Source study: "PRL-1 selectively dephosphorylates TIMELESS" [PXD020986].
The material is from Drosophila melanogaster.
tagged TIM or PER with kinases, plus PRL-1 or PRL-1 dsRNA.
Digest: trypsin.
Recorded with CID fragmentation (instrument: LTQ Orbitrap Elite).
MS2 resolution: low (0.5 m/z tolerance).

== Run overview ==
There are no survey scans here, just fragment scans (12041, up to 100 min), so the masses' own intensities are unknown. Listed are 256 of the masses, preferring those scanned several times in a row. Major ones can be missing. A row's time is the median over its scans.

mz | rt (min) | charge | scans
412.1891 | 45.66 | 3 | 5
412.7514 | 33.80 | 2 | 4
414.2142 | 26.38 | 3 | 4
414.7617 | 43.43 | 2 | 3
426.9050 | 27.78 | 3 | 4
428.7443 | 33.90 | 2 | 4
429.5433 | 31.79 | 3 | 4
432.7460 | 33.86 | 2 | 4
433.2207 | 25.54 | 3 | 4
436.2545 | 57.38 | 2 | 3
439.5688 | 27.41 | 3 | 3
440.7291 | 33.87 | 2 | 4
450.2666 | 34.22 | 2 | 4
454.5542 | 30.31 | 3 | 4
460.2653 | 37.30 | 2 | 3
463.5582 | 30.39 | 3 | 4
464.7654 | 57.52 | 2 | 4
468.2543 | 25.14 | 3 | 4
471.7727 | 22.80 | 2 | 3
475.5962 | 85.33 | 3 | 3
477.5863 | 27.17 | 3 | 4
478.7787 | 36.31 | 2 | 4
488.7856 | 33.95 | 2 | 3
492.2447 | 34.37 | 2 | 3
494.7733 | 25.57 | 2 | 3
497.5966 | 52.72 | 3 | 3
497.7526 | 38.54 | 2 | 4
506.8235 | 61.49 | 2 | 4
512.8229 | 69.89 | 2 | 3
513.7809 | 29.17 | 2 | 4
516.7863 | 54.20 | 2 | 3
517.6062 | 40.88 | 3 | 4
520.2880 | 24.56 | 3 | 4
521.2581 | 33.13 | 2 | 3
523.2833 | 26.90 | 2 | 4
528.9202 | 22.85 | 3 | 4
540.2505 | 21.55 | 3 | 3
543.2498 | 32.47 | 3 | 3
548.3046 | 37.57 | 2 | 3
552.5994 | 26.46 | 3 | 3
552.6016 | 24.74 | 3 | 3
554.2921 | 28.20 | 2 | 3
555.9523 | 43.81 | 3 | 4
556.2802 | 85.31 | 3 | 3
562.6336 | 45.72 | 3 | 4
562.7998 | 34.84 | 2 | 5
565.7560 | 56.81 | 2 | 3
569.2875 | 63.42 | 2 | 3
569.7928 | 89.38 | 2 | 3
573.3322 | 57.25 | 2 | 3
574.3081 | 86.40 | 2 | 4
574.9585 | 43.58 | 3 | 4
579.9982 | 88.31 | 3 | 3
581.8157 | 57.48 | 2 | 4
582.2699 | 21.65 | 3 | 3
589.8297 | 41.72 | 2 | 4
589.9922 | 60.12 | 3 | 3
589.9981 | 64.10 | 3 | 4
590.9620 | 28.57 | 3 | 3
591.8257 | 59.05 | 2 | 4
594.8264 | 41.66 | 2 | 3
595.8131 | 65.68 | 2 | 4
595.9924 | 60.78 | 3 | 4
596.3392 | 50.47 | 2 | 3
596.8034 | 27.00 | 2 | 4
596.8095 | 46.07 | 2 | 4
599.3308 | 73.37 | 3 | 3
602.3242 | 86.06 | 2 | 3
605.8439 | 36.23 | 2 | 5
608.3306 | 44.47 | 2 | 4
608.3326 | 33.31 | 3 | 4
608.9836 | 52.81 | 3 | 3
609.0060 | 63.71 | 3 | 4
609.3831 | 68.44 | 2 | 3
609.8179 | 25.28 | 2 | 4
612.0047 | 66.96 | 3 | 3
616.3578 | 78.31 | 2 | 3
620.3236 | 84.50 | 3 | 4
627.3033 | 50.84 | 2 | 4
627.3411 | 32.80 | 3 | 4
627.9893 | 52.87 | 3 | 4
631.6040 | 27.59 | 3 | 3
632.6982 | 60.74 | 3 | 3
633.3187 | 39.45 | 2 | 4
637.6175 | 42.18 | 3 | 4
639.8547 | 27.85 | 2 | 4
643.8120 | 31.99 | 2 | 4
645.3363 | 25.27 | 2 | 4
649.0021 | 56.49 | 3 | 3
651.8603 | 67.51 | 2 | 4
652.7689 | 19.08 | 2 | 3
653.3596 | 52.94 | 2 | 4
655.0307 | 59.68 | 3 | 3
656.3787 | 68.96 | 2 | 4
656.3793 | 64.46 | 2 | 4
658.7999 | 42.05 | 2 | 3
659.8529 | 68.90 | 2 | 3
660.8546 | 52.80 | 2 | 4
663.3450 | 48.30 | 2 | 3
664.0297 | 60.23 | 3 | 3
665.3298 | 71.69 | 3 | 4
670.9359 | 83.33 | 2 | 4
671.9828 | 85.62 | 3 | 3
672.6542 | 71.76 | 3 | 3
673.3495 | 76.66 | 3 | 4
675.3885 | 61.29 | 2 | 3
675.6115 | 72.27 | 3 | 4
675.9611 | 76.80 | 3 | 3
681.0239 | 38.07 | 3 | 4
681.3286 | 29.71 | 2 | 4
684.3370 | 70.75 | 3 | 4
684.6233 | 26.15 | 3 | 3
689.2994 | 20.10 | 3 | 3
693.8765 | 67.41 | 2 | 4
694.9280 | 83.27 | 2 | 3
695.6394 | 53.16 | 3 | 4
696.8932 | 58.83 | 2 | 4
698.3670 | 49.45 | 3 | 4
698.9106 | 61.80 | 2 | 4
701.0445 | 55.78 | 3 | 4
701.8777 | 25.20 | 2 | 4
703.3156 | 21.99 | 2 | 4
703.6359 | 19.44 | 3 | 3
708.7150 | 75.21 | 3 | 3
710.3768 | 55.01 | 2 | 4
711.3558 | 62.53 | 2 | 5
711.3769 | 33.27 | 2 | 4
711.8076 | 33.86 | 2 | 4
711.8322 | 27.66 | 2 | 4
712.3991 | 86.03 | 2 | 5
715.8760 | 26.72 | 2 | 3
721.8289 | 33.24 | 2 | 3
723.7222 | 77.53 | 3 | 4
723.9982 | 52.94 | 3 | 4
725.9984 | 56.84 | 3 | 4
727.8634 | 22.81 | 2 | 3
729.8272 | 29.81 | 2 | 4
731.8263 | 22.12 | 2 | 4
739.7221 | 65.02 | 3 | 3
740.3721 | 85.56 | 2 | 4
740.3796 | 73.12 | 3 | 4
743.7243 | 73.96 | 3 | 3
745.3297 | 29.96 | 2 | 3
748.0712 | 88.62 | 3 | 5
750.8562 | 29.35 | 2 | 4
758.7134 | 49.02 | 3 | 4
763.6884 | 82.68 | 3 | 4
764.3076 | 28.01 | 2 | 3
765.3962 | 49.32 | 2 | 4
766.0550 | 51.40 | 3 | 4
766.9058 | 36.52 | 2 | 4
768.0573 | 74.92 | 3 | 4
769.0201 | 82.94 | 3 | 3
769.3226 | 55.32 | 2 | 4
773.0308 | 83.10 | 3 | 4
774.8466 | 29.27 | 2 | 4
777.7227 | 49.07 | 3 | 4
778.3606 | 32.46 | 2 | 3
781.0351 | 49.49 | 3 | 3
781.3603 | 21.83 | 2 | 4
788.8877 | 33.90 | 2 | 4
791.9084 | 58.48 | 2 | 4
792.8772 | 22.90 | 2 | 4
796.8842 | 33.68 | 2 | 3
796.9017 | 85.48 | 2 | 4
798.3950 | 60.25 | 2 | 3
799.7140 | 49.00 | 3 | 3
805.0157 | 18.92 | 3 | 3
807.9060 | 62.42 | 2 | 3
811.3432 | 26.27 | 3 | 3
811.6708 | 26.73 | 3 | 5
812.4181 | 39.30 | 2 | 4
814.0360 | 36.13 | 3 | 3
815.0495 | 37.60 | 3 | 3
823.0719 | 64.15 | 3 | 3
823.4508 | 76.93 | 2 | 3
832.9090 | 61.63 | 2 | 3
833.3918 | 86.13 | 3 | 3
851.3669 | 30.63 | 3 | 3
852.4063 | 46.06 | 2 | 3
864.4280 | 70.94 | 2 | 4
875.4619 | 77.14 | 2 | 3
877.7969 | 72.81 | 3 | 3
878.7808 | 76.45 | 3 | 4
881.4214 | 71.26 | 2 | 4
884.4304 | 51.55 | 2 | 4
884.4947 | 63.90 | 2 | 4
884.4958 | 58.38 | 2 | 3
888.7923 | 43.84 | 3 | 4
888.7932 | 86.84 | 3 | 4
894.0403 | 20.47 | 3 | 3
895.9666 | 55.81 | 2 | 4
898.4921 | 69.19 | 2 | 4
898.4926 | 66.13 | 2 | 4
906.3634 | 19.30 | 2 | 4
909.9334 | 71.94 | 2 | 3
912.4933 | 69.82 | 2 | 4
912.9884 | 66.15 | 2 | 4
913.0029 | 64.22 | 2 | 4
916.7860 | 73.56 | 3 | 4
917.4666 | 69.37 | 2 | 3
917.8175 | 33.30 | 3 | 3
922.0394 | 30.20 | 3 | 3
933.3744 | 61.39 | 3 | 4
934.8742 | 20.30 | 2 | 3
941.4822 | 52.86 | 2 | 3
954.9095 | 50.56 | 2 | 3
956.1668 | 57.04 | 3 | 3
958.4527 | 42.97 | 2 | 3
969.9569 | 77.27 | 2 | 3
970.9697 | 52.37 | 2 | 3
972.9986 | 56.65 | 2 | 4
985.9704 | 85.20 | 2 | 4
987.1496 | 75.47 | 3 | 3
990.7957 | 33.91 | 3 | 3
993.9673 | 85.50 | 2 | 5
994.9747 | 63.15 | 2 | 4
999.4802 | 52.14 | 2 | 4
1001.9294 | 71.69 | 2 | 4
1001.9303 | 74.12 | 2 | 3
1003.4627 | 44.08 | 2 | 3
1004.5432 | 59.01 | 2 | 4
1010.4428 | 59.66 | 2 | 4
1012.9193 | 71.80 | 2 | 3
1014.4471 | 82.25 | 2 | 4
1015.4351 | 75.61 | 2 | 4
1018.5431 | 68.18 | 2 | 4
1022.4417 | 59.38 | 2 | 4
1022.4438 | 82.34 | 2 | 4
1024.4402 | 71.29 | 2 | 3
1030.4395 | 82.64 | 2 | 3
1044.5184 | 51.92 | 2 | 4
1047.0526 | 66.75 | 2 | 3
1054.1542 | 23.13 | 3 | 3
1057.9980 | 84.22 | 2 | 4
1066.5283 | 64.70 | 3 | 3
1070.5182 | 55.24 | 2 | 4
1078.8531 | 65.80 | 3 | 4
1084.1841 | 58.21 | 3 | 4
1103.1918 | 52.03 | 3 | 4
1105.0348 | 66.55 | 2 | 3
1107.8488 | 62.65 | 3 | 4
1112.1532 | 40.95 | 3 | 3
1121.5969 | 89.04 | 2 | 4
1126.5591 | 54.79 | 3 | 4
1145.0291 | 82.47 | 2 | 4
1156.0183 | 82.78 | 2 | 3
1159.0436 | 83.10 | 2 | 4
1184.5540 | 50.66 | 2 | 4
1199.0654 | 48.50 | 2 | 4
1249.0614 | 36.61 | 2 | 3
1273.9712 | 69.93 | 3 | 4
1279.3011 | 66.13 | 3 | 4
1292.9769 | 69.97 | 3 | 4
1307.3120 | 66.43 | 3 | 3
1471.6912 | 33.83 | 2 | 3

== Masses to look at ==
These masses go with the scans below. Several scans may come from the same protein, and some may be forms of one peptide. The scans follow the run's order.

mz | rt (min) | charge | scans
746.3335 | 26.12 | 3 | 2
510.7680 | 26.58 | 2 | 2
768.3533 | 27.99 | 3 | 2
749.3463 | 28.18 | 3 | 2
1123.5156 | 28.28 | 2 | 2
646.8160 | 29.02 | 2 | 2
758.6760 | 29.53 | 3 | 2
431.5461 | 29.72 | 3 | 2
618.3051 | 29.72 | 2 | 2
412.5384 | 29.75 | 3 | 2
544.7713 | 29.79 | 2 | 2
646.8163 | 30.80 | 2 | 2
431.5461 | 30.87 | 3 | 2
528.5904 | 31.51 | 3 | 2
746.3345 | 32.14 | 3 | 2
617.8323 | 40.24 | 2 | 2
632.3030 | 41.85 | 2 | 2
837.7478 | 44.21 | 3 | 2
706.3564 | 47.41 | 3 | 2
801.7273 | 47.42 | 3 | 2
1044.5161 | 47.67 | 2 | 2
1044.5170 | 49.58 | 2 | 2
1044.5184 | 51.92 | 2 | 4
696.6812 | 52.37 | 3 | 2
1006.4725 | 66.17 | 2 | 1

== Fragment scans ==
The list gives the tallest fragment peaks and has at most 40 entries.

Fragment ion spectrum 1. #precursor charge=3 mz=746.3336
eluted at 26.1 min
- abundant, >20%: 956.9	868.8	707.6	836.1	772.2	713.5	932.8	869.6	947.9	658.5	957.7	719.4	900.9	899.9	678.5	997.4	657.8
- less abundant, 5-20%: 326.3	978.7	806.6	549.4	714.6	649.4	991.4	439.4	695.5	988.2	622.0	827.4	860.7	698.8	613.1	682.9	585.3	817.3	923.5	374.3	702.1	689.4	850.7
Annotation: 326.3 [y2 +C[Trioxidation]R], 695.5 [y5 +QQI], 923.5 [y7 +VE], 868.8 [y15^2], 932.8 [y16^2 +K], 997.4 [y17^2 +E], 657.8 [b12^2], 707.6 [b13^2 +V], 772.2 [b14^2 +E], 836.1 [b15^2 +Q], 899.9 [b16^2 +Q], 956.9 [b17^2 +I], 549.4 [b10^2 or y4-18]
Best hit: DEEKPRPSGTGC[Carbamidomethyl]VEQQIC[Trioxidation]R (strong, 85%); alternatively none of these (very weak, 15%)

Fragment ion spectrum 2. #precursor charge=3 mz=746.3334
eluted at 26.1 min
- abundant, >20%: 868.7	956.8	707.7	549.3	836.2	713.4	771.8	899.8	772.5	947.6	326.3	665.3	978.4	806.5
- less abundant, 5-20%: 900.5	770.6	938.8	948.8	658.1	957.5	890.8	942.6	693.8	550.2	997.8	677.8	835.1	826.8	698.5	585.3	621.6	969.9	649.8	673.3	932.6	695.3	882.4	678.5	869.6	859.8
Same precursor as scan 1 and at about the same time. Recurring here: scan 1's b13^2, b14^2, b15^2, b16^2, b17^2, y5, y15^2 and y16^2.
Annotation: 695.3 [y5], 621.6 [y10^2], 649.8 [y11^2 +G], 693.8 [y12^2 +S], 868.7 [y15^2 +PRP], 932.6 [y16^2 +K], 658.1 [b12^2], 707.7 [b13^2 +V], 771.8 [b14^2 +E], 836.2 [b15^2 +Q], 899.8 [b16^2 +Q], 956.8 [b17^2 +I], 978.4 [b9-18], 698.5 [b13-18^2], 947.6 [b17-18^2], 549.3 [b10^2 or y4-18]
Best hit: DEEKPRPSGTGC[Carbamidomethyl]VEQQIC[Trioxidation]R (strong, 85%); alternatively none of these (very weak, 15%)

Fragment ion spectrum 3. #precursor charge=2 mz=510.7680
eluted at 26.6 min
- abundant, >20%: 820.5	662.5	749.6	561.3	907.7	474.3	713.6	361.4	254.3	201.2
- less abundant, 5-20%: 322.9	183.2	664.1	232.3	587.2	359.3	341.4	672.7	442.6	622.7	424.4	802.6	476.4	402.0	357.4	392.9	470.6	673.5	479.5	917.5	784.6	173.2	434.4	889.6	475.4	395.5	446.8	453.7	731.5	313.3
Annotation: 232.3 [y2 +GR], 361.4 [y3 +E], 474.3 [y4 +L], 561.3 [y5 +S], 662.5 [y6 +T], 749.6 [y7 +S], 820.5 [y8 +A], 907.7 [y9 +S], 201.2 [b2 +IS], 359.3 [b4 +AS], 322.9 [y6-18^2], 731.5 [y7-18], 183.2 [b2-18], 254.3 [b3-18], 341.4 [b4-18], 173.2 [a2], 475.4 [y4 isotope]
Best hit: ISASTSLEGR (very strong, 99%)

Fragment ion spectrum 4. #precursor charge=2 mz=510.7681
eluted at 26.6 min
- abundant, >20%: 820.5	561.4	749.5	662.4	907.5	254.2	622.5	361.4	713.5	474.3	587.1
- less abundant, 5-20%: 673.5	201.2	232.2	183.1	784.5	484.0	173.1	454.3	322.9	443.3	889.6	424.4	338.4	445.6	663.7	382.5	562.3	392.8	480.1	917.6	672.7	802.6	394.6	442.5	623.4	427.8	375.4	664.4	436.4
Same precursor as scan 3 and at about the same time. Shared peaks include that scan's b2, y2, y4, y5, y6, y7, y8 and y9.
Annotation: 232.2 [y2 +GR], 474.3 [y4 +LE], 561.4 [y5 +S], 662.4 [y6 +T], 749.5 [y7 +S], 375.4 [y7^2], 820.5 [y8 +A], 907.5 [y9 +S], 454.3 [y9^2], 201.2 [b2 +IS], 322.9 [y6-18^2], 802.6 [y8-18], 889.6 [y9-18], 183.1 [b2-18], 254.2 [b3-18], 442.5 [b5-18], 173.1 [a2], 562.3 [y5 isotope]
Best hit: ISASTSLEGR (very strong, 99%)

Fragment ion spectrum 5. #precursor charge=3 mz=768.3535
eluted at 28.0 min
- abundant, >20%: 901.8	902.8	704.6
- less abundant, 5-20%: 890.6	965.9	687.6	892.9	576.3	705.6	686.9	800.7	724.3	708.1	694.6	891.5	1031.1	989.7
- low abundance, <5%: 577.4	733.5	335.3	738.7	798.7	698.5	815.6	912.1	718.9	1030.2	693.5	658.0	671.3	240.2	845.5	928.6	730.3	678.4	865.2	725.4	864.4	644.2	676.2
Against scan 1, the neutral mass is about 66.06 Da heavier. The peaks in common include scan 1's b12^2. Shifted by that mass, divided by the ion's charge: scan 1's y7 to 989.7, y15^2 to 901.8, y16^2 to 965.9, y17^2 to 1030.2.
Annotation: 335.3 [y2 +C[Carbamidomethyl]R], 576.3 [y4 +QI], 704.6 [y5 +Q], 890.6 [y6 +E[Carbamidomethyl]], 989.7 [y7 +V], 901.8 [y15^2], 965.9 [y16^2 +K], 1030.2 [y17^2 +E], 658.0 [b12^2], 800.7 [b14^2 +VE[Carbamidomethyl]], 928.6 [b16^2 +QQ], 705.6 [y5 isotope], 891.5 [y6 isotope]
Best hit: DEEKPRPSGTGC[Carbamidomethyl]VE[Carbamidomethyl]QQIC[Carbamidomethyl]R (strong, 90%)

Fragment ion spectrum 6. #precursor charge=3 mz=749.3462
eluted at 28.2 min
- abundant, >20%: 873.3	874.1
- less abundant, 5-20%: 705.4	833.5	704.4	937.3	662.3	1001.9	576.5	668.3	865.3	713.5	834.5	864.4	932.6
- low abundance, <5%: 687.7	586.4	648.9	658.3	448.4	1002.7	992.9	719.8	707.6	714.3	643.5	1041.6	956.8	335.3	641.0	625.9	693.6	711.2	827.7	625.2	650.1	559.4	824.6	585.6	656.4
Against scan 5, the neutral mass is about 57.02 Da lighter. Shared peaks include scan 5's y2, y4 and y5. Shifted by that mass, divided by the ion's charge: scan 5's y6 to 833.5, y7 to 932.6, y15^2 to 873.3, y16^2 to 937.3, y17^2 to 1001.9.
Annotation: 335.3 [y2 +C[Carbamidomethyl]R], 448.4 [y3 +I], 576.5 [y4 +Q], 704.4 [y5 +Q], 833.5 [y6 +E], 932.6 [y7 +V], 625.9 [y10^2 +TGC[Carbamidomethyl]], 873.3 [y15^2], 937.3 [y16^2 +K], 1001.9 [y17^2 +E], 707.6 [b13^2], 559.4 [y4-17], 662.3 [y17-18^3], 705.4 [y18-18^3]
Best hit: DEEKPRPSGTGC[Carbamidomethyl]VEQQIC[Carbamidomethyl]R (very strong, 99%)

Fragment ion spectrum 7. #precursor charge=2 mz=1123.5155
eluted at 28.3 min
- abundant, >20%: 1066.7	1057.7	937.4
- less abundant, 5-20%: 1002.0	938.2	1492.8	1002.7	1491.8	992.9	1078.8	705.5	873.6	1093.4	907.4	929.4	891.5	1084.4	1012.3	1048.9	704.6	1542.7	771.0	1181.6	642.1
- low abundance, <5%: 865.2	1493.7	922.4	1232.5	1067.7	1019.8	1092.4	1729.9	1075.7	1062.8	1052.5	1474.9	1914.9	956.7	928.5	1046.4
Compared with scan 1, the neutral mass is about 9.04 Da heavier. Recurring here: scan 1's b17^2. Moved by the same mass, divided by the ion's charge: that scan's y5 to 704.6, y16^2 to 937.4.
Annotation: 704.6 [y5], 1092.4 [y8 +C[Carbamidomethyl]VE], 1491.8 [y13], 937.4 [y16^2 +KPR], 1542.7 [b14], 956.7 [b17^2 +QQI], 1075.7 [y8-17], 1232.5 [y10-18], 1474.9 [y13-17], 992.9 [y17-18^2], 922.4 [b8-17]
Best hit: DEEKPRPSGTGC[Carbamidomethyl]VEQQIC[Carbamidomethyl]R (strong, 90%)

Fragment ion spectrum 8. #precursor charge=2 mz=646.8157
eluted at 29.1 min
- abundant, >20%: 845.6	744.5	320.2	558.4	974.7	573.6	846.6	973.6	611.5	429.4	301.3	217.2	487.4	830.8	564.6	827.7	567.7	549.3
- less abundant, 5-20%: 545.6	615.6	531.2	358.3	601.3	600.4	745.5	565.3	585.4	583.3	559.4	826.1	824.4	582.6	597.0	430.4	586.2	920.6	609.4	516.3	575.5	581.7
Annotation: 301.3 [y3 +PGK], 358.3 [y4 +G], 429.4 [y5 +A], 558.4 [y6 +E], 744.5 [y7 +W], 845.6 [y8 +T], 973.6 [y9 +K], 487.4 [y9^2], 573.6 [y10^2 +D[Carbamidomethyl]], 320.2 [b2 +FD[Carbamidomethyl]], 549.3 [b4 +KT], 545.6 [b9^2], 559.4 [y6 isotope], 745.5 [y7 isotope], 846.6 [y8 isotope]
Best hit: FD[Carbamidomethyl]KTWEAGPGK (weak, 40%); alternatively [Carbamidomethyl]-FDKTWEAGPGK (very weak, 35%); alternatively none of these (very weak, 25%)

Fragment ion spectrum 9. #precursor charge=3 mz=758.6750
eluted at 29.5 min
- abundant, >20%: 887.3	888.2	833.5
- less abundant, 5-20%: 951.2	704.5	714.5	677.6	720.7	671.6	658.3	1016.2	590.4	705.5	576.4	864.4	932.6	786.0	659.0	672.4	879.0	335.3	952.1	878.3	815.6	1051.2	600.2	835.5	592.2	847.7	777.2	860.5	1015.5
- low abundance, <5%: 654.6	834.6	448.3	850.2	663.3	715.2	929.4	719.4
Against scan 6, the neutral mass is about 27.99 Da heavier. Shared peaks include that scan's y2, y3, y4, y5, y6 and y7. Moved by the same mass, divided by the ion's charge: scan 6's y15^2 to 887.3, y16^2 to 951.2.
Annotation: 335.3 [y2 +C[Carbamidomethyl]R], 448.3 [y3 +I], 576.4 [y4 +Q], 704.5 [y5 +Q], 833.5 [y6 +E], 932.6 [y7 +V], 654.6 [y11^2], 887.3 [y15^2], 951.2 [y16^2 +K], 677.6 [y17^3 +E], 720.7 [y18^3 +E], 786.0 [b14^2], 850.2 [b15^2 +Q], 714.5 [y18-18^3], 835.5 [b7-17], 671.6 [y17-18^3 or b12^2], 705.5 [y5 isotope]
Best hit: DEEKPRPS[Formyl]GTGC[Carbamidomethyl]VEQQIC[Carbamidomethyl]R (weak, 55%); alternatively DEEKPRPSGT[Formyl]GC[Carbamidomethyl]VEQQIC[Carbamidomethyl]R (very weak, 25%); alternatively none of these (very weak, 20%)

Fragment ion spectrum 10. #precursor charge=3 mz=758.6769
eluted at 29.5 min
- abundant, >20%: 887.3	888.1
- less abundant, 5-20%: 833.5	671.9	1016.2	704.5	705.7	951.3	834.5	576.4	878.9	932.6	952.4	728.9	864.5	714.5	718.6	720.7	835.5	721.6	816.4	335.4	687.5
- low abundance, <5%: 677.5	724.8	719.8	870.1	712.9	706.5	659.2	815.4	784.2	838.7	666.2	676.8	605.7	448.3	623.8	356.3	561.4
Compared with scan 6, this peptide measures about 27.99 Da heavier. Recurring here: that scan's y2, y3, y4, y5, y6 and y7. Shifted by that mass, divided by the ion's charge: scan 6's y15^2 to 887.3, y16^2 to 951.3.
Annotation: 335.4 [y2 +C[Carbamidomethyl]R], 448.3 [y3 +I], 576.4 [y4 +Q], 704.5 [y5 +Q], 833.5 [y6 +E], 932.6 [y7 +V], 838.7 [y14^2], 887.3 [y15^2 +P], 951.3 [y16^2 +K], 671.9 [b12^2], 687.5 [y5-17], 356.3 [b3-18], 834.5 [y6 isotope]
Best hit: DEEKPRPS[Formyl]GTGC[Carbamidomethyl]VEQQIC[Carbamidomethyl]R (weak, 50%); alternatively DEEKPRPSGT[Formyl]GC[Carbamidomethyl]VEQQIC[Carbamidomethyl]R (very weak, 30%); alternatively none of these (very weak, 20%)

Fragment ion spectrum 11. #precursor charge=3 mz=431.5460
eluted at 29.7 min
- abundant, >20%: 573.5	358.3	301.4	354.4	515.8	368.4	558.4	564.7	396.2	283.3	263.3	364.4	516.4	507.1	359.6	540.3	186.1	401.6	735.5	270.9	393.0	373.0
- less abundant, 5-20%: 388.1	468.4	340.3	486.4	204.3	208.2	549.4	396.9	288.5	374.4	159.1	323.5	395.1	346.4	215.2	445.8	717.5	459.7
Annotation: 204.3 [y2 +GK], 301.4 [y3 +P], 358.3 [y4 +G], 215.2 [y5^2 +A], 558.4 [y6 +E], 373.0 [y7^2 +W], 515.8 [y9^2 +K[Carbamidomethyl]T], 573.5 [y10^2 +D], 263.3 [b2 +FD], 549.4 [b4 +K[Carbamidomethyl]T], 735.5 [b5 +W], 368.4 [b5^2], 468.4 [b7^2 +EA], 283.3 [y3-18], 340.3 [y4-18], 507.1 [y9-18^2], 717.5 [b5-18], 159.1 [imm W]
Best hit: FDK[Carbamidomethyl]TWEAGPGK (moderate, 70%); alternatively none of these (very weak, 30%)

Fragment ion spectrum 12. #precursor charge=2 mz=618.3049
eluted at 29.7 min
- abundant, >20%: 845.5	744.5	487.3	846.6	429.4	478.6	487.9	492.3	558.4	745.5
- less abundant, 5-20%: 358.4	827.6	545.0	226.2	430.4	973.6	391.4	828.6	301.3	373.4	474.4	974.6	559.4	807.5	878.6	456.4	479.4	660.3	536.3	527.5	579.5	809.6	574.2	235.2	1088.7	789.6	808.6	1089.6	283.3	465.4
Annotation: 301.3 [y3 +PGK], 358.4 [y4 +G], 429.4 [y5 +A], 558.4 [y6 +E], 744.5 [y7 +W], 845.5 [y8 +T], 973.6 [y9 +K], 487.3 [y9^2], 1088.7 [y10 +D], 545.0 [y10^2], 391.4 [b3 +FDK], 492.3 [b4 +T], 807.5 [b6 +WE], 878.6 [b7 +A], 1089.6 [b10 +GPG], 283.3 [y3-18], 827.6 [y8-18], 478.6 [y9-18^2], 373.4 [b3-18], 474.4 [b4-18], 789.6 [b6-18], 235.2 [a2], 430.4 [y5 isotope], 559.4 [y6 isotope], 745.5 [y7 isotope], 808.6 [b6 isotope], 846.6 [y8 isotope], 974.6 [y9 isotope]
Best hit: FDKTWEAGPGK (very strong, 99%)

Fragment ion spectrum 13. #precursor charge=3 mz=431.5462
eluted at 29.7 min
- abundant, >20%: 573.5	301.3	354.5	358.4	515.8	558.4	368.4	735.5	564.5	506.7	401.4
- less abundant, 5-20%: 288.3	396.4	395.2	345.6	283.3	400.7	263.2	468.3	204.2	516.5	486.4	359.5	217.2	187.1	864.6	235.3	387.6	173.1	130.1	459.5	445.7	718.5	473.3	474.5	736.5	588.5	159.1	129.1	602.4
Annotation: none made
Best hit: unknown

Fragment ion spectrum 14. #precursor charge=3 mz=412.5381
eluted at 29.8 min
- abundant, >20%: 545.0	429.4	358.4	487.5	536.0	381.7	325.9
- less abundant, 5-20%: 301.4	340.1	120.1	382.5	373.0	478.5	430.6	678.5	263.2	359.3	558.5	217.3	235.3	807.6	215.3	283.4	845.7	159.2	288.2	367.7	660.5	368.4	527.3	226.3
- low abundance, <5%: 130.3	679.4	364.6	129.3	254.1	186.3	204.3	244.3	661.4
Same neutral mass as scan 12, in a different charge state and at about the same time. The peaks in common include scan 12's b6, y3, y4, y5, y6, y8, y9^2 and y10^2.
Annotation: 204.3 [y2 +GK], 301.4 [y3 +P], 358.4 [y4 +G], 429.4 [y5 +A], 215.3 [y5^2], 558.5 [y6 +E], 373.0 [y7^2 +W], 845.7 [y8 +T], 487.5 [y9^2 +K], 545.0 [y10^2 +D], 263.2 [b2 +FD], 678.5 [b5 +KTW], 340.1 [b5^2], 807.6 [b6 +E], 129.3 [y1-18], 130.3 [y1-17], 186.3 [y2-18], 283.4 [y3-18], 478.5 [y9-18^2], 536.0 [y10-18^2], 660.5 [b5-18], 235.3 [a2], 159.2 [imm W], 359.3 [y4 isotope], 679.4 [b5 isotope]
Best hit: FDKTWEAGPGK (very strong, 99%)

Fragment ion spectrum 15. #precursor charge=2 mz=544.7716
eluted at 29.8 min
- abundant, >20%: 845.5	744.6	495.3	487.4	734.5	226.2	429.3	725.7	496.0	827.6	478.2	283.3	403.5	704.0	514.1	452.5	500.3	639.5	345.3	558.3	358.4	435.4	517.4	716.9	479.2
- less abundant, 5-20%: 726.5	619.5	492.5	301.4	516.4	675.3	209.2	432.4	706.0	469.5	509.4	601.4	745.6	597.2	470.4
Compared with scan 14, this peptide measures about 147.06 Da lighter. The peaks in common include scan 14's y3, y4, y5, y6, y8 and y9^2.
Annotation: 301.4 [y3 +PGK], 358.4 [y4 +G], 429.3 [y5 +A], 558.3 [y6 +E], 744.6 [y7 +W], 845.5 [y8 +T], 487.4 [y9^2 +K], 345.3 [b3 +DKT], 283.3 [y3-18], 226.2 [b2-18], 745.6 [y7 isotope]
Best hit: DKTWEAGPGK (very strong, 99%)

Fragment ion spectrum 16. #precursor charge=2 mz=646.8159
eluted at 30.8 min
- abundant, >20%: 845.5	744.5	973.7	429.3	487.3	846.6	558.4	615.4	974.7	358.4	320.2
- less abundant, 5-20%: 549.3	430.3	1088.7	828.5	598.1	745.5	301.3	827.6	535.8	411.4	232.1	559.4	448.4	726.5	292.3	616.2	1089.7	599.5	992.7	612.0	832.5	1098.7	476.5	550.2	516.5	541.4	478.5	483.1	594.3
Against scan 12, this peptide measures about 57.02 Da heavier. Recurring here: that scan's y4, y5, y6, y7, y8, y9, y9^2 and y10. Shifted by that mass: that scan's b3 to 448.4, b4 to 549.3.
Annotation: 301.3 [y3 +PGK], 358.4 [y4 +G], 429.3 [y5 +A], 558.4 [y6 +E], 744.5 [y7 +W], 845.5 [y8 +T], 973.7 [y9 +K], 487.3 [y9^2], 1088.7 [y10 +D], 320.2 [b2 +[Carbamidomethyl]-FD], 448.4 [b3 +K], 549.3 [b4 +T], 992.7 [b8], 1089.7 [b9 +P], 541.4 [y6-17], 726.5 [y7-18], 827.6 [y8-18], 828.5 [y8-17], 478.5 [y9-18^2], 292.3 [a2], 550.2 [b4 isotope], 559.4 [y6 isotope], 745.5 [y7 isotope], 846.6 [y8 isotope], 974.7 [y9 isotope]
Best hit: [Carbamidomethyl]-FDKTWEAGPGK (strong, 85%); alternatively none of these (very weak, 15%)

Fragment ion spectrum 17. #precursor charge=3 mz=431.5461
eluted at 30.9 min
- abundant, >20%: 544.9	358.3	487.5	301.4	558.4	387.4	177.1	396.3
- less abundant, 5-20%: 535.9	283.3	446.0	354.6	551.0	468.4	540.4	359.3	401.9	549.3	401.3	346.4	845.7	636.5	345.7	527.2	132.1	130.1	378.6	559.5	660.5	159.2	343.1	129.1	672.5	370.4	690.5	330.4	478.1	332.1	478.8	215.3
The same neutral mass as scan 16, at another charge and at about the same time. Recurring here: scan 16's b4, y3, y4, y6, y8 and y9^2.
Annotation: 301.4 [y3 +PGK], 358.3 [y4 +G], 215.3 [y5^2 +A], 558.4 [y6 +E], 845.7 [y8 +TW], 487.5 [y9^2 +K], 544.9 [y10^2 +D], 549.3 [b4], 468.4 [b7^2 +WEA], 129.1 [y1-18], 130.1 [y1-17], 283.3 [y3-18], 540.4 [y6-18], 535.9 [y10-18^2], 177.1 [a1], 159.2 [imm W], 359.3 [y4 isotope], 559.5 [y6 isotope]
Best hit: [Carbamidomethyl]-FDKTWEAGPGK (moderate, 65%); alternatively none of these (very weak, 35%)

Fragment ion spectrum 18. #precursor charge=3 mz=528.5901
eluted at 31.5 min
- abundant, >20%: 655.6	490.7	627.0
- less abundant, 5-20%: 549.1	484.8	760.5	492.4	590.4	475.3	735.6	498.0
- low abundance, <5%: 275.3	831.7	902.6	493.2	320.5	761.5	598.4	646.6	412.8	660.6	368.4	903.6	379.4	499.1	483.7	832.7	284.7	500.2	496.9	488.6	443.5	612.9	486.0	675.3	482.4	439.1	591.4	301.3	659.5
Annotation: 475.3 [y5], 590.4 [y6 +D], 760.5 [y8 +GL], 831.7 [y9 +A], 902.6 [y10 +A], 549.1 [y12^2 +GH], 598.4 [y13^2 +V], 627.0 [y14^2 +G], 655.6 [y15^2 +G], 735.6 [y16^2 +C[Carbamidomethyl]], 490.7 [y16^3], 275.3 [b3 +GGC[Carbamidomethyl]], 498.0 [b12^2], 484.8 [y16-18^3], 591.4 [y6 isotope], 761.5 [y8 isotope], 832.7 [y9 isotope], 903.6 [y10 isotope]
Best hit: GGC[Carbamidomethyl]GGVGHAAGLDSGLAK (very strong, 99%)

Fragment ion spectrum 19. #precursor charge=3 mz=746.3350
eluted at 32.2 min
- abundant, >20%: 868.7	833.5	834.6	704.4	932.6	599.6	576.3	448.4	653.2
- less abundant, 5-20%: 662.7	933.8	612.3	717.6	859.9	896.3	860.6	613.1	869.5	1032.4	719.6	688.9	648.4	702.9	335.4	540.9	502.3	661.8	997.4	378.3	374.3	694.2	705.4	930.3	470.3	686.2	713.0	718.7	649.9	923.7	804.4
Relative to scan 6, this peptide measures about 9.03 Da lighter. Recurring here: scan 6's y2, y3, y4, y5 and y6. Shifted by that mass, divided by the ion's charge: scan 6's b13^2 to 702.9, y15^2 to 868.7, y17^2 to 997.4.
Annotation: 335.4 [y2 +C[Carbamidomethyl]R], 448.4 [y3 +I], 576.3 [y4 +Q], 704.4 [y5 +Q], 833.5 [y6 +E], 649.9 [y11^2], 868.7 [y15^2], 997.4 [y17^2 +EK], 374.3 [b3 +DEE], 502.3 [b4 +K], 599.6 [b5 +P], 378.3 [b6^2 +R], 470.3 [b8^2 +PS], 702.9 [b13^2], 1032.4 [b18^2], 923.7 [y16-18^2], 932.6 [y7 or y16^2], 705.4 [y5 isotope], 834.6 [y6 isotope]
Best hit: DEEKPRPSGTGC[Trioxidation]VEQQIC[Carbamidomethyl]R (moderate, 80%); alternatively none of these (very weak, 20%)

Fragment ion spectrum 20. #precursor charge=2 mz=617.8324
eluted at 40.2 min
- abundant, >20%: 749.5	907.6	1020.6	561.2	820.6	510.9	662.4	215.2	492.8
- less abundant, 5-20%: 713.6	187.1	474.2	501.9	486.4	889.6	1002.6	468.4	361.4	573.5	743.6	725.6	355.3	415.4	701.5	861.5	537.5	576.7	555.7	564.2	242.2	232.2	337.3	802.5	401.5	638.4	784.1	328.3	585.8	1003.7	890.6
Against scan 4, this peptide measures about 214.13 Da heavier. The peaks in common include scan 4's y2, y4, y5, y6, y7, y8 and y9. Moved by the same mass: scan 4's b2 to 415.4 (b4 here).
Annotation: 232.2 [y2 +GR], 361.4 [y3 +E], 474.2 [y4 +L], 561.2 [y5 +S], 662.4 [y6 +T], 749.5 [y7 +S], 820.6 [y8 +A], 907.6 [y9 +S], 1020.6 [y10 +I], 510.9 [y10^2], 215.2 [b2 +TL], 328.3 [b3 +I], 415.4 [b4 +S], 486.4 [b5 +A], 573.5 [b6 +S], 802.5 [y8-18], 889.6 [y9-18], 1002.6 [y10-18], 501.9 [y10-18^2], 468.4 [b5-18], 743.6 [b8-18], 187.1 [a2], 890.6 [y9-18 isotope]
Best hit: TLISASTSLEGR (very strong, 99%)

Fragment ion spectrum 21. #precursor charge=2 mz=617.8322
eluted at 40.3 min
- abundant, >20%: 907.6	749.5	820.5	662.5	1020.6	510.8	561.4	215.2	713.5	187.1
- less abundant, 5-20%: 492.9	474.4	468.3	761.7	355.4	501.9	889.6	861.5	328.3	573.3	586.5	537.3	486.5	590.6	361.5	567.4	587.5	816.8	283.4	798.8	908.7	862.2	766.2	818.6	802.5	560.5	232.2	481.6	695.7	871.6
The same precursor as scan 20 and at about the same time. Recurring here: that scan's y4, y5, y6, y7, y8, y9, y10 and y10^2.
Annotation: 232.2 [y2 +GR], 361.5 [y3 +E], 474.4 [y4 +L], 561.4 [y5 +S], 662.5 [y6 +T], 749.5 [y7 +S], 820.5 [y8 +A], 907.6 [y9 +S], 1020.6 [y10 +I], 510.8 [y10^2], 567.4 [y11^2 +L], 215.2 [b2 +TL], 328.3 [b3 +I], 486.5 [b5 +SA], 802.5 [y8-18], 889.6 [y9-18], 501.9 [y10-18^2], 468.3 [b5-18], 187.1 [a2], 908.7 [y9 isotope]
Best hit: TLISASTSLEGR (very strong, 99%)

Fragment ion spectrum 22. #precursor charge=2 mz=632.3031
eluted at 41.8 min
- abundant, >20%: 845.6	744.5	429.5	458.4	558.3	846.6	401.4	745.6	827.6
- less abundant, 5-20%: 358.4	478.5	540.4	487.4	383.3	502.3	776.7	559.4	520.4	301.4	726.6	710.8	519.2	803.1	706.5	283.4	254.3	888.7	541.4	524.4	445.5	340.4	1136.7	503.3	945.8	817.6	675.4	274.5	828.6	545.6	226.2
Compared with scan 12, this peptide measures about 28.00 Da heavier. Shared peaks include that scan's y3, y4, y5, y6, y7, y8 and y9^2. Moved by the same mass: that scan's b4 to 520.4.
Annotation: 301.4 [y3 +PGK], 358.4 [y4 +G], 429.5 [y5 +A], 558.3 [y6 +E], 744.5 [y7 +W], 845.6 [y8 +T], 487.4 [y9^2 +K], 520.4 [b4], 706.5 [b5 +W], 283.4 [y3-18], 340.4 [y4-18], 540.4 [y6-18], 726.6 [y7-18], 827.6 [y8-18], 478.5 [y9-18^2], 401.4 [b3-18], 502.3 [b4-18], 817.6 [b6-18], 888.7 [b7-18], 559.4 [y6 isotope], 745.6 [y7 isotope], 846.6 [y8 isotope]
Best hit: [Formyl]-FDKTWEAGPGK (strong, 85%); alternatively none of these (very weak, 15%)

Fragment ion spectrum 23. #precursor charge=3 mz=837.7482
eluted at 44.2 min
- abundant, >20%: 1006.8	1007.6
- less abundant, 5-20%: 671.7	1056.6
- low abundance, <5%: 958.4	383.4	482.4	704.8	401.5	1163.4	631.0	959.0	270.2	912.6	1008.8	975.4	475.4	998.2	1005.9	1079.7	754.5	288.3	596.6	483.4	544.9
Annotation: 958.4 [y21^2], 1006.8 [y22^2 +P], 671.7 [y22^3], 704.8 [y23^3 +V], 1163.4 [y25^2 +TI], 288.3 [b3 +SVT], 401.5 [b4 +I], 383.4 [b4-18], 482.4 [b5-18], 483.4 [b5-18 isotope]
Best hit: SVTIVPPSM[Oxidation]GGC[Carbamidomethyl]GGVGHAAGLDSGLAK (weak, 40%); alternatively SVTIVPP[Oxidation]SMGGC[Carbamidomethyl]GGVGHAAGLDSGLAK (very weak, 10%); alternatively SVTIVP[Oxidation]PSMGGC[Carbamidomethyl]GGVGHAAGLDSGLAK (very weak, 5%); alternatively none of these (weak, 45%)

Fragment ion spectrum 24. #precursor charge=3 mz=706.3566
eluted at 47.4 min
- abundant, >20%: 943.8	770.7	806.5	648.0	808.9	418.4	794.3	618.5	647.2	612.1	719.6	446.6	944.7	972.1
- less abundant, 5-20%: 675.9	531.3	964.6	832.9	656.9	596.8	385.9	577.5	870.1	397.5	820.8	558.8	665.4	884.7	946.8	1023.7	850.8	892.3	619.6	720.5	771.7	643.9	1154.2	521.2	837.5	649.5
Annotation: 418.4 [y3 +E[Carbamidomethyl]GR], 531.3 [y4 +L], 618.5 [y5 +S], 719.6 [y6 +T], 806.5 [y7 +S], 964.6 [y9 +SA], 521.2 [b12^2], 577.5 [b13^2 +I], 794.3 [b18^2], 850.8 [b19^2 +L], 943.8 [b20^2 +E[Carbamidomethyl]], 972.1 [b21^2 +G], 612.1 [b14-18^2], 619.6 [y5 isotope], 720.5 [y6 isotope]
Best hit: GAGQGAGQAQTLISASTSLE[Carbamidomethyl]GR (weak, 40%); alternatively none of these (weak, 60%)

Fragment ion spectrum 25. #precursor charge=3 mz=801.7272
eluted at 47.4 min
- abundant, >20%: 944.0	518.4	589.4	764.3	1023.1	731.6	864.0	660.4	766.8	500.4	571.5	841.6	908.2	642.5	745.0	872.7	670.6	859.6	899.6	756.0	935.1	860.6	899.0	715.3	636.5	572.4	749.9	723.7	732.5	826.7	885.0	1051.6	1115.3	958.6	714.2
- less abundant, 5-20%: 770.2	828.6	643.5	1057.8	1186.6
Annotation: 518.4 [y5], 589.4 [y6 +A], 660.4 [y7 +A], 731.6 [y8 +A], 859.6 [y10 +GA], 958.6 [y11 +V], 642.5 [b6], 872.7 [b18^2], 908.2 [b19^2 +A], 1115.3 [b24^2], 899.0 [b19-18^2], 723.7 [b14^2 or y16-18^2]
Best hit: TWEAGPGKLESMTGVGAAAAGTGQR (strong, 90%)

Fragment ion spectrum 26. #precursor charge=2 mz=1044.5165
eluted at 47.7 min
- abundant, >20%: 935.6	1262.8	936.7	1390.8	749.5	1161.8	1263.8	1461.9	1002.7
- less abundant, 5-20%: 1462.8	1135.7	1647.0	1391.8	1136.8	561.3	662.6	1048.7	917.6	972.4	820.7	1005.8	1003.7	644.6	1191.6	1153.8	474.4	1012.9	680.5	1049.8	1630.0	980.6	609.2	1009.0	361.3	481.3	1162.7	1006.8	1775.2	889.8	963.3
Compared with scan 20, this peptide measures about 853.37 Da heavier. The peaks in common include that scan's y3, y4, y5, y6, y7 and y8.
Annotation: 361.3 [y3 +EGR], 474.4 [y4 +L], 561.3 [y5 +S], 662.6 [y6 +T], 749.5 [y7 +S], 820.7 [y8 +A], 935.6 [y9 +S[Formyl]], 1048.7 [y10 +I], 1161.8 [y11 +L], 1262.8 [y12 +T], 1390.8 [y13 +Q], 1461.9 [y14 +A], 1647.0 [y16 +GQ], 1775.2 [y18 +GA], 980.6 [y20^2 +GQ], 1153.8 [b13], 644.6 [y6-18], 917.6 [y9-18], 1630.0 [y16-17], 481.3 [b7-18], 680.5 [b9-18], 1135.7 [b13-18], 936.7 [y9 isotope], 1049.8 [y10 isotope], 1162.7 [y11 isotope], 1263.8 [y12 isotope], 1391.8 [y13 isotope], 1462.8 [y14 isotope]
Best hit: GAGQGAGQAQTLIS[Formyl]ASTSLEGR (strong, 85%); alternatively none of these (very weak, 15%)

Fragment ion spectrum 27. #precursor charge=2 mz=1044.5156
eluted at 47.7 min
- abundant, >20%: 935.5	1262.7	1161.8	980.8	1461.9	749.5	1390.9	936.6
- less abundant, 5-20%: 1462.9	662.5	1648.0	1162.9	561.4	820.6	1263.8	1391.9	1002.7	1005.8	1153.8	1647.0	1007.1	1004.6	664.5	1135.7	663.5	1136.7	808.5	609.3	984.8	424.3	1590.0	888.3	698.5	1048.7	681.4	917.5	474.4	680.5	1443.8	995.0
Same precursor as scan 26 and at about the same time. Recurring here: that scan's y9, y10, y11, y12, y13, y14, y16 and y20^2.
Annotation: 474.4 [y4], 561.4 [y5 +S], 662.5 [y6 +T], 749.5 [y7 +S], 820.6 [y8 +A], 935.5 [y9 +S[Formyl]], 1048.7 [y10 +I], 1161.8 [y11 +L], 1262.7 [y12 +T], 1390.9 [y13 +Q], 1461.9 [y14 +A], 1590.0 [y15 +Q], 1647.0 [y16 +G], 888.3 [y18^2 +GA], 980.8 [y20^2 +GQ], 698.5 [b9], 1153.8 [b13], 917.5 [y9-18], 1443.8 [y14-18], 424.3 [b6-18], 609.3 [b8-18], 680.5 [b9-18], 681.4 [b9-17], 808.5 [b10-18], 1135.7 [b13-18], 936.6 [y9 isotope], 1162.9 [y11 isotope], 1263.8 [y12 isotope], 1391.9 [y13 isotope], 1462.9 [y14 isotope]
Best hit: GAGQGAGQAQTLIS[Formyl]ASTSLEGR (strong, 90%)

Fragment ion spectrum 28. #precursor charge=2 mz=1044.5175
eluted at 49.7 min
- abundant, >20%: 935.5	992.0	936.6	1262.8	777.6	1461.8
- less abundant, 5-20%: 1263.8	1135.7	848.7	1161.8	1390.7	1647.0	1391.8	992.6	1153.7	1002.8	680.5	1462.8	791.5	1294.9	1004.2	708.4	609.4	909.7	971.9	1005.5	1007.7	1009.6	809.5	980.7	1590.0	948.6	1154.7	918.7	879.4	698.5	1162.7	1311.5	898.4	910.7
Annotation: 777.6 [y7], 848.7 [y8 +A], 935.5 [y9 +S], 1161.8 [y11 +LI], 1262.8 [y12 +T], 1390.7 [y13 +Q], 1461.8 [y14 +A], 1590.0 [y15 +Q], 1647.0 [y16 +G], 980.7 [y20^2], 698.5 [b9], 1153.7 [b13], 918.7 [y9-17], 609.4 [b8-18], 680.5 [b9-18], 809.5 [b10-17], 909.7 [b11-18], 1135.7 [b13-18], 1294.9 [b15-17], 936.6 [y9 isotope], 1154.7 [b13 isotope], 1162.7 [y11 isotope], 1263.8 [y12 isotope], 1391.8 [y13 isotope], 1462.8 [y14 isotope]
Best hit: GAGQGAGQAQTLISAS[Formyl]TSLEGR (very weak, 15%); alternatively GAGQGAGQAQTLISASTS[Formyl]LEGR (very weak, 15%); alternatively GAGQGAGQAQTLISAST[Formyl]SLEGR (very weak, 10%); alternatively none of these (weak, 60%)

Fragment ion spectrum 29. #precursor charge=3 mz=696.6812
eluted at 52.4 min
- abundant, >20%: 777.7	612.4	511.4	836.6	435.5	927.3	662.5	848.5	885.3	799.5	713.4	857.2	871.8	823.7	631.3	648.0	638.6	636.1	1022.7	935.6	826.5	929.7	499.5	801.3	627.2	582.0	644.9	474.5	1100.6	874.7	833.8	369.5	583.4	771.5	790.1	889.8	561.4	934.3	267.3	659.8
Same neutral mass as scan 26, in a different charge state, but 5 min later. A modification may sit on another residue here, which would move the fragments between the two sites. Shared peaks include scan 26's y4, y5, y6 and y9.
Annotation: 474.5 [y4], 561.4 [y5 +S], 662.5 [y6 +T], 777.7 [y7 +S[Formyl]], 848.5 [y8 +A], 935.6 [y9 +S], 499.5 [b7], 826.5 [b10 +QAQ]
Best hit: GAGQGAGQAQTLISAS[Formyl]TSLEGR (strong, 85%); alternatively none of these (very weak, 15%)

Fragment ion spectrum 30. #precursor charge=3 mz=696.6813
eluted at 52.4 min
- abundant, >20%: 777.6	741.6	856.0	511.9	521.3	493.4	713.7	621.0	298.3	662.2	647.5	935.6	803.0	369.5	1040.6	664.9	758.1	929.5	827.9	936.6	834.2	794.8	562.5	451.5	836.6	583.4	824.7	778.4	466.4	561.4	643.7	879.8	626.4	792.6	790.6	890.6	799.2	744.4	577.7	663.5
Annotation: 561.4 [y5], 662.2 [y6 +T], 777.6 [y7 +S[Formyl]], 935.6 [y9 +SA], 1040.6 [b12], 577.7 [b13^2 +I], 621.0 [b14^2 +S], 511.9 [b12-18^2], 647.5 [b15-18^2], 799.2 [b18-18^2], 778.4 [y7 isotope], 936.6 [y9 isotope]
Best hit: GAGQGAGQAQTLISAS[Formyl]TSLEGR (very weak, 35%); alternatively none of these (moderate, 65%)

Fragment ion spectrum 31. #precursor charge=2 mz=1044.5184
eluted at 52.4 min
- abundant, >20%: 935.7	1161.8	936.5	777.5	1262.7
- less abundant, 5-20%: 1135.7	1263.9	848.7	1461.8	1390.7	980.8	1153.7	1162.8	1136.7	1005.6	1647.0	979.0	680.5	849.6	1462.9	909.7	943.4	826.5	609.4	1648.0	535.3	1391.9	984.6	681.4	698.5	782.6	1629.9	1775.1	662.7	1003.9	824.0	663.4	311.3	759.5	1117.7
Annotation: 662.7 [y6], 777.5 [y7 +S[Formyl]], 848.7 [y8 +A], 935.7 [y9 +S], 1161.8 [y11 +LI], 1262.7 [y12 +T], 1390.7 [y13 +Q], 1461.8 [y14 +A], 1647.0 [y16 +GQ], 824.0 [y16^2], 1775.1 [y18 +GA], 980.8 [y20^2 +GQ], 698.5 [b9], 826.5 [b10 +Q], 1153.7 [b13 +TLI], 759.5 [y7-18], 1629.9 [y16-17], 609.4 [b8-18], 680.5 [b9-18], 1135.7 [b13-18], 849.6 [y8 isotope], 936.5 [y9 isotope], 1162.8 [y11 isotope], 1263.9 [y12 isotope], 1391.9 [y13 isotope], 1462.9 [y14 isotope], 1648.0 [y16 isotope]
Best hit: GAGQGAGQAQTLISAS[Formyl]TSLEGR (weak, 50%); alternatively GAGQGAGQAQTLISASTS[Formyl]LEGR (very weak, 25%); alternatively GAGQGAGQAQTLISAST[Formyl]SLEGR (very weak, 15%); alternatively none of these (very weak, 10%)

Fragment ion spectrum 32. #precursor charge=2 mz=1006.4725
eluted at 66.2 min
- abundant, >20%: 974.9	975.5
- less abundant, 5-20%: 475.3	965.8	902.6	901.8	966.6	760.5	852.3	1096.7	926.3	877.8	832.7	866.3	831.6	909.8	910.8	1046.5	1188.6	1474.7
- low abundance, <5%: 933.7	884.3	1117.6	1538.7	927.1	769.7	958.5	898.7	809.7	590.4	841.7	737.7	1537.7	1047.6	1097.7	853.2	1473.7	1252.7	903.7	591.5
Relative to scan 18, this peptide measures about 428.18 Da heavier. The peaks in common include scan 18's y5, y6, y8, y9 and y10.
Annotation: 475.3 [y5], 590.4 [y6 +D], 760.5 [y8 +GL], 831.6 [y9 +A], 902.6 [y10 +A], 1096.7 [y12 +GH], 1537.7 [b17], 903.7 [y10 isotope], 1097.7 [y12 isotope], 1538.7 [b17 isotope]
Best hit: PPSM[Oxidation]GGC[Carbamidomethyl]GGVGHAAGLDSGLAK (moderate, 80%); alternatively P[Oxidation]PSMGGC[Carbamidomethyl]GGVGHAAGLDSGLAK (very weak, 10%); alternatively PP[Oxidation]SMGGC[Carbamidomethyl]GGVGHAAGLDSGLAK (very weak, 10%)

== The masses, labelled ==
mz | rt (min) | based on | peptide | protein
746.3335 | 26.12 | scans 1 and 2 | DEEKPRPSGTGC[Carbamidomethyl]VEQQIC[Trioxidation]R | per
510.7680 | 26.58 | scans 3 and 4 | ISASTSLEGR | per
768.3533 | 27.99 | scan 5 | DEEKPRPSGTGC[Carbamidomethyl]VE[Carbamidomethyl]QQIC[Carbamidomethyl]R | per
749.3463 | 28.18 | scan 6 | DEEKPRPSGTGC[Carbamidomethyl]VEQQIC[Carbamidomethyl]R | per
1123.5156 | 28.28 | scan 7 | DEEKPRPSGTGC[Carbamidomethyl]VEQQIC[Carbamidomethyl]R | per
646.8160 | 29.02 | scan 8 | FD[Carbamidomethyl]KTWEAGPGK (only a guess) | per, if the peptide is right
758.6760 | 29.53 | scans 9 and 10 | DEEKPRPS[Formyl]GTGC[Carbamidomethyl]VEQQIC[Carbamidomethyl]R (site uncertain) | per
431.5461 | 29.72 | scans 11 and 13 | FDK[Carbamidomethyl]TWEAGPGK (uncertain) | per, if the peptide is right
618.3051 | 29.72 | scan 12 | FDKTWEAGPGK | per
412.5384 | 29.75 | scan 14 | FDKTWEAGPGK | per
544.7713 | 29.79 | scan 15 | DKTWEAGPGK | per
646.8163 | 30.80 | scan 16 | [Carbamidomethyl]-FDKTWEAGPGK | per
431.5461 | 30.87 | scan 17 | [Carbamidomethyl]-FDKTWEAGPGK (uncertain) | per, if the peptide is right
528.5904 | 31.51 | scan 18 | GGC[Carbamidomethyl]GGVGHAAGLDSGLAK | per
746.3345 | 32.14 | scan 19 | DEEKPRPSGTGC[Trioxidation]VEQQIC[Carbamidomethyl]R (uncertain) | per, if the peptide is right
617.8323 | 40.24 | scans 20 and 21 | TLISASTSLEGR | per
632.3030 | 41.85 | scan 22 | [Formyl]-FDKTWEAGPGK | per
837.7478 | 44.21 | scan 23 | SVTIVPPSM[Oxidation]GGC[Carbamidomethyl]GGVGHAAGLDSGLAK (only a guess) | per, if the peptide is right
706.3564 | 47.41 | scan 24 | GAGQGAGQAQTLISASTSLE[Carbamidomethyl]GR (only a guess) | per, if the peptide is right
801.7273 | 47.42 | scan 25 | TWEAGPGKLESMTGVGAAAAGTGQR | per
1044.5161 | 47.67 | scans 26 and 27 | GAGQGAGQAQTLIS[Formyl]ASTSLEGR | per
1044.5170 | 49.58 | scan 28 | GAGQGAGQAQTLISAS[Formyl]TSLEGR (only a guess) | per, if the peptide is right
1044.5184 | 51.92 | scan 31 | GAGQGAGQAQTLISAS[Formyl]TSLEGR (site uncertain) | per
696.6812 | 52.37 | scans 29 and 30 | GAGQGAGQAQTLISAS[Formyl]TSLEGR | per
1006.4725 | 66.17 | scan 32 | PPSM[Oxidation]GGC[Carbamidomethyl]GGVGHAAGLDSGLAK (site uncertain) | per

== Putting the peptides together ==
- Scans 1, 2, 3, 4, 5, 6, 7, 9, 10, 12, 14, 15, 16, 18, 20, 21, 22, 25, 26, 27, 29, 31 and 32: 9 peptides of Period circadian protein (per, P07663). These scans cover residues 80-120 and 182-231 of its 1224 residues. Scans 8, 11, 17, 19, 23, 24, 28 and 30 may belong here too.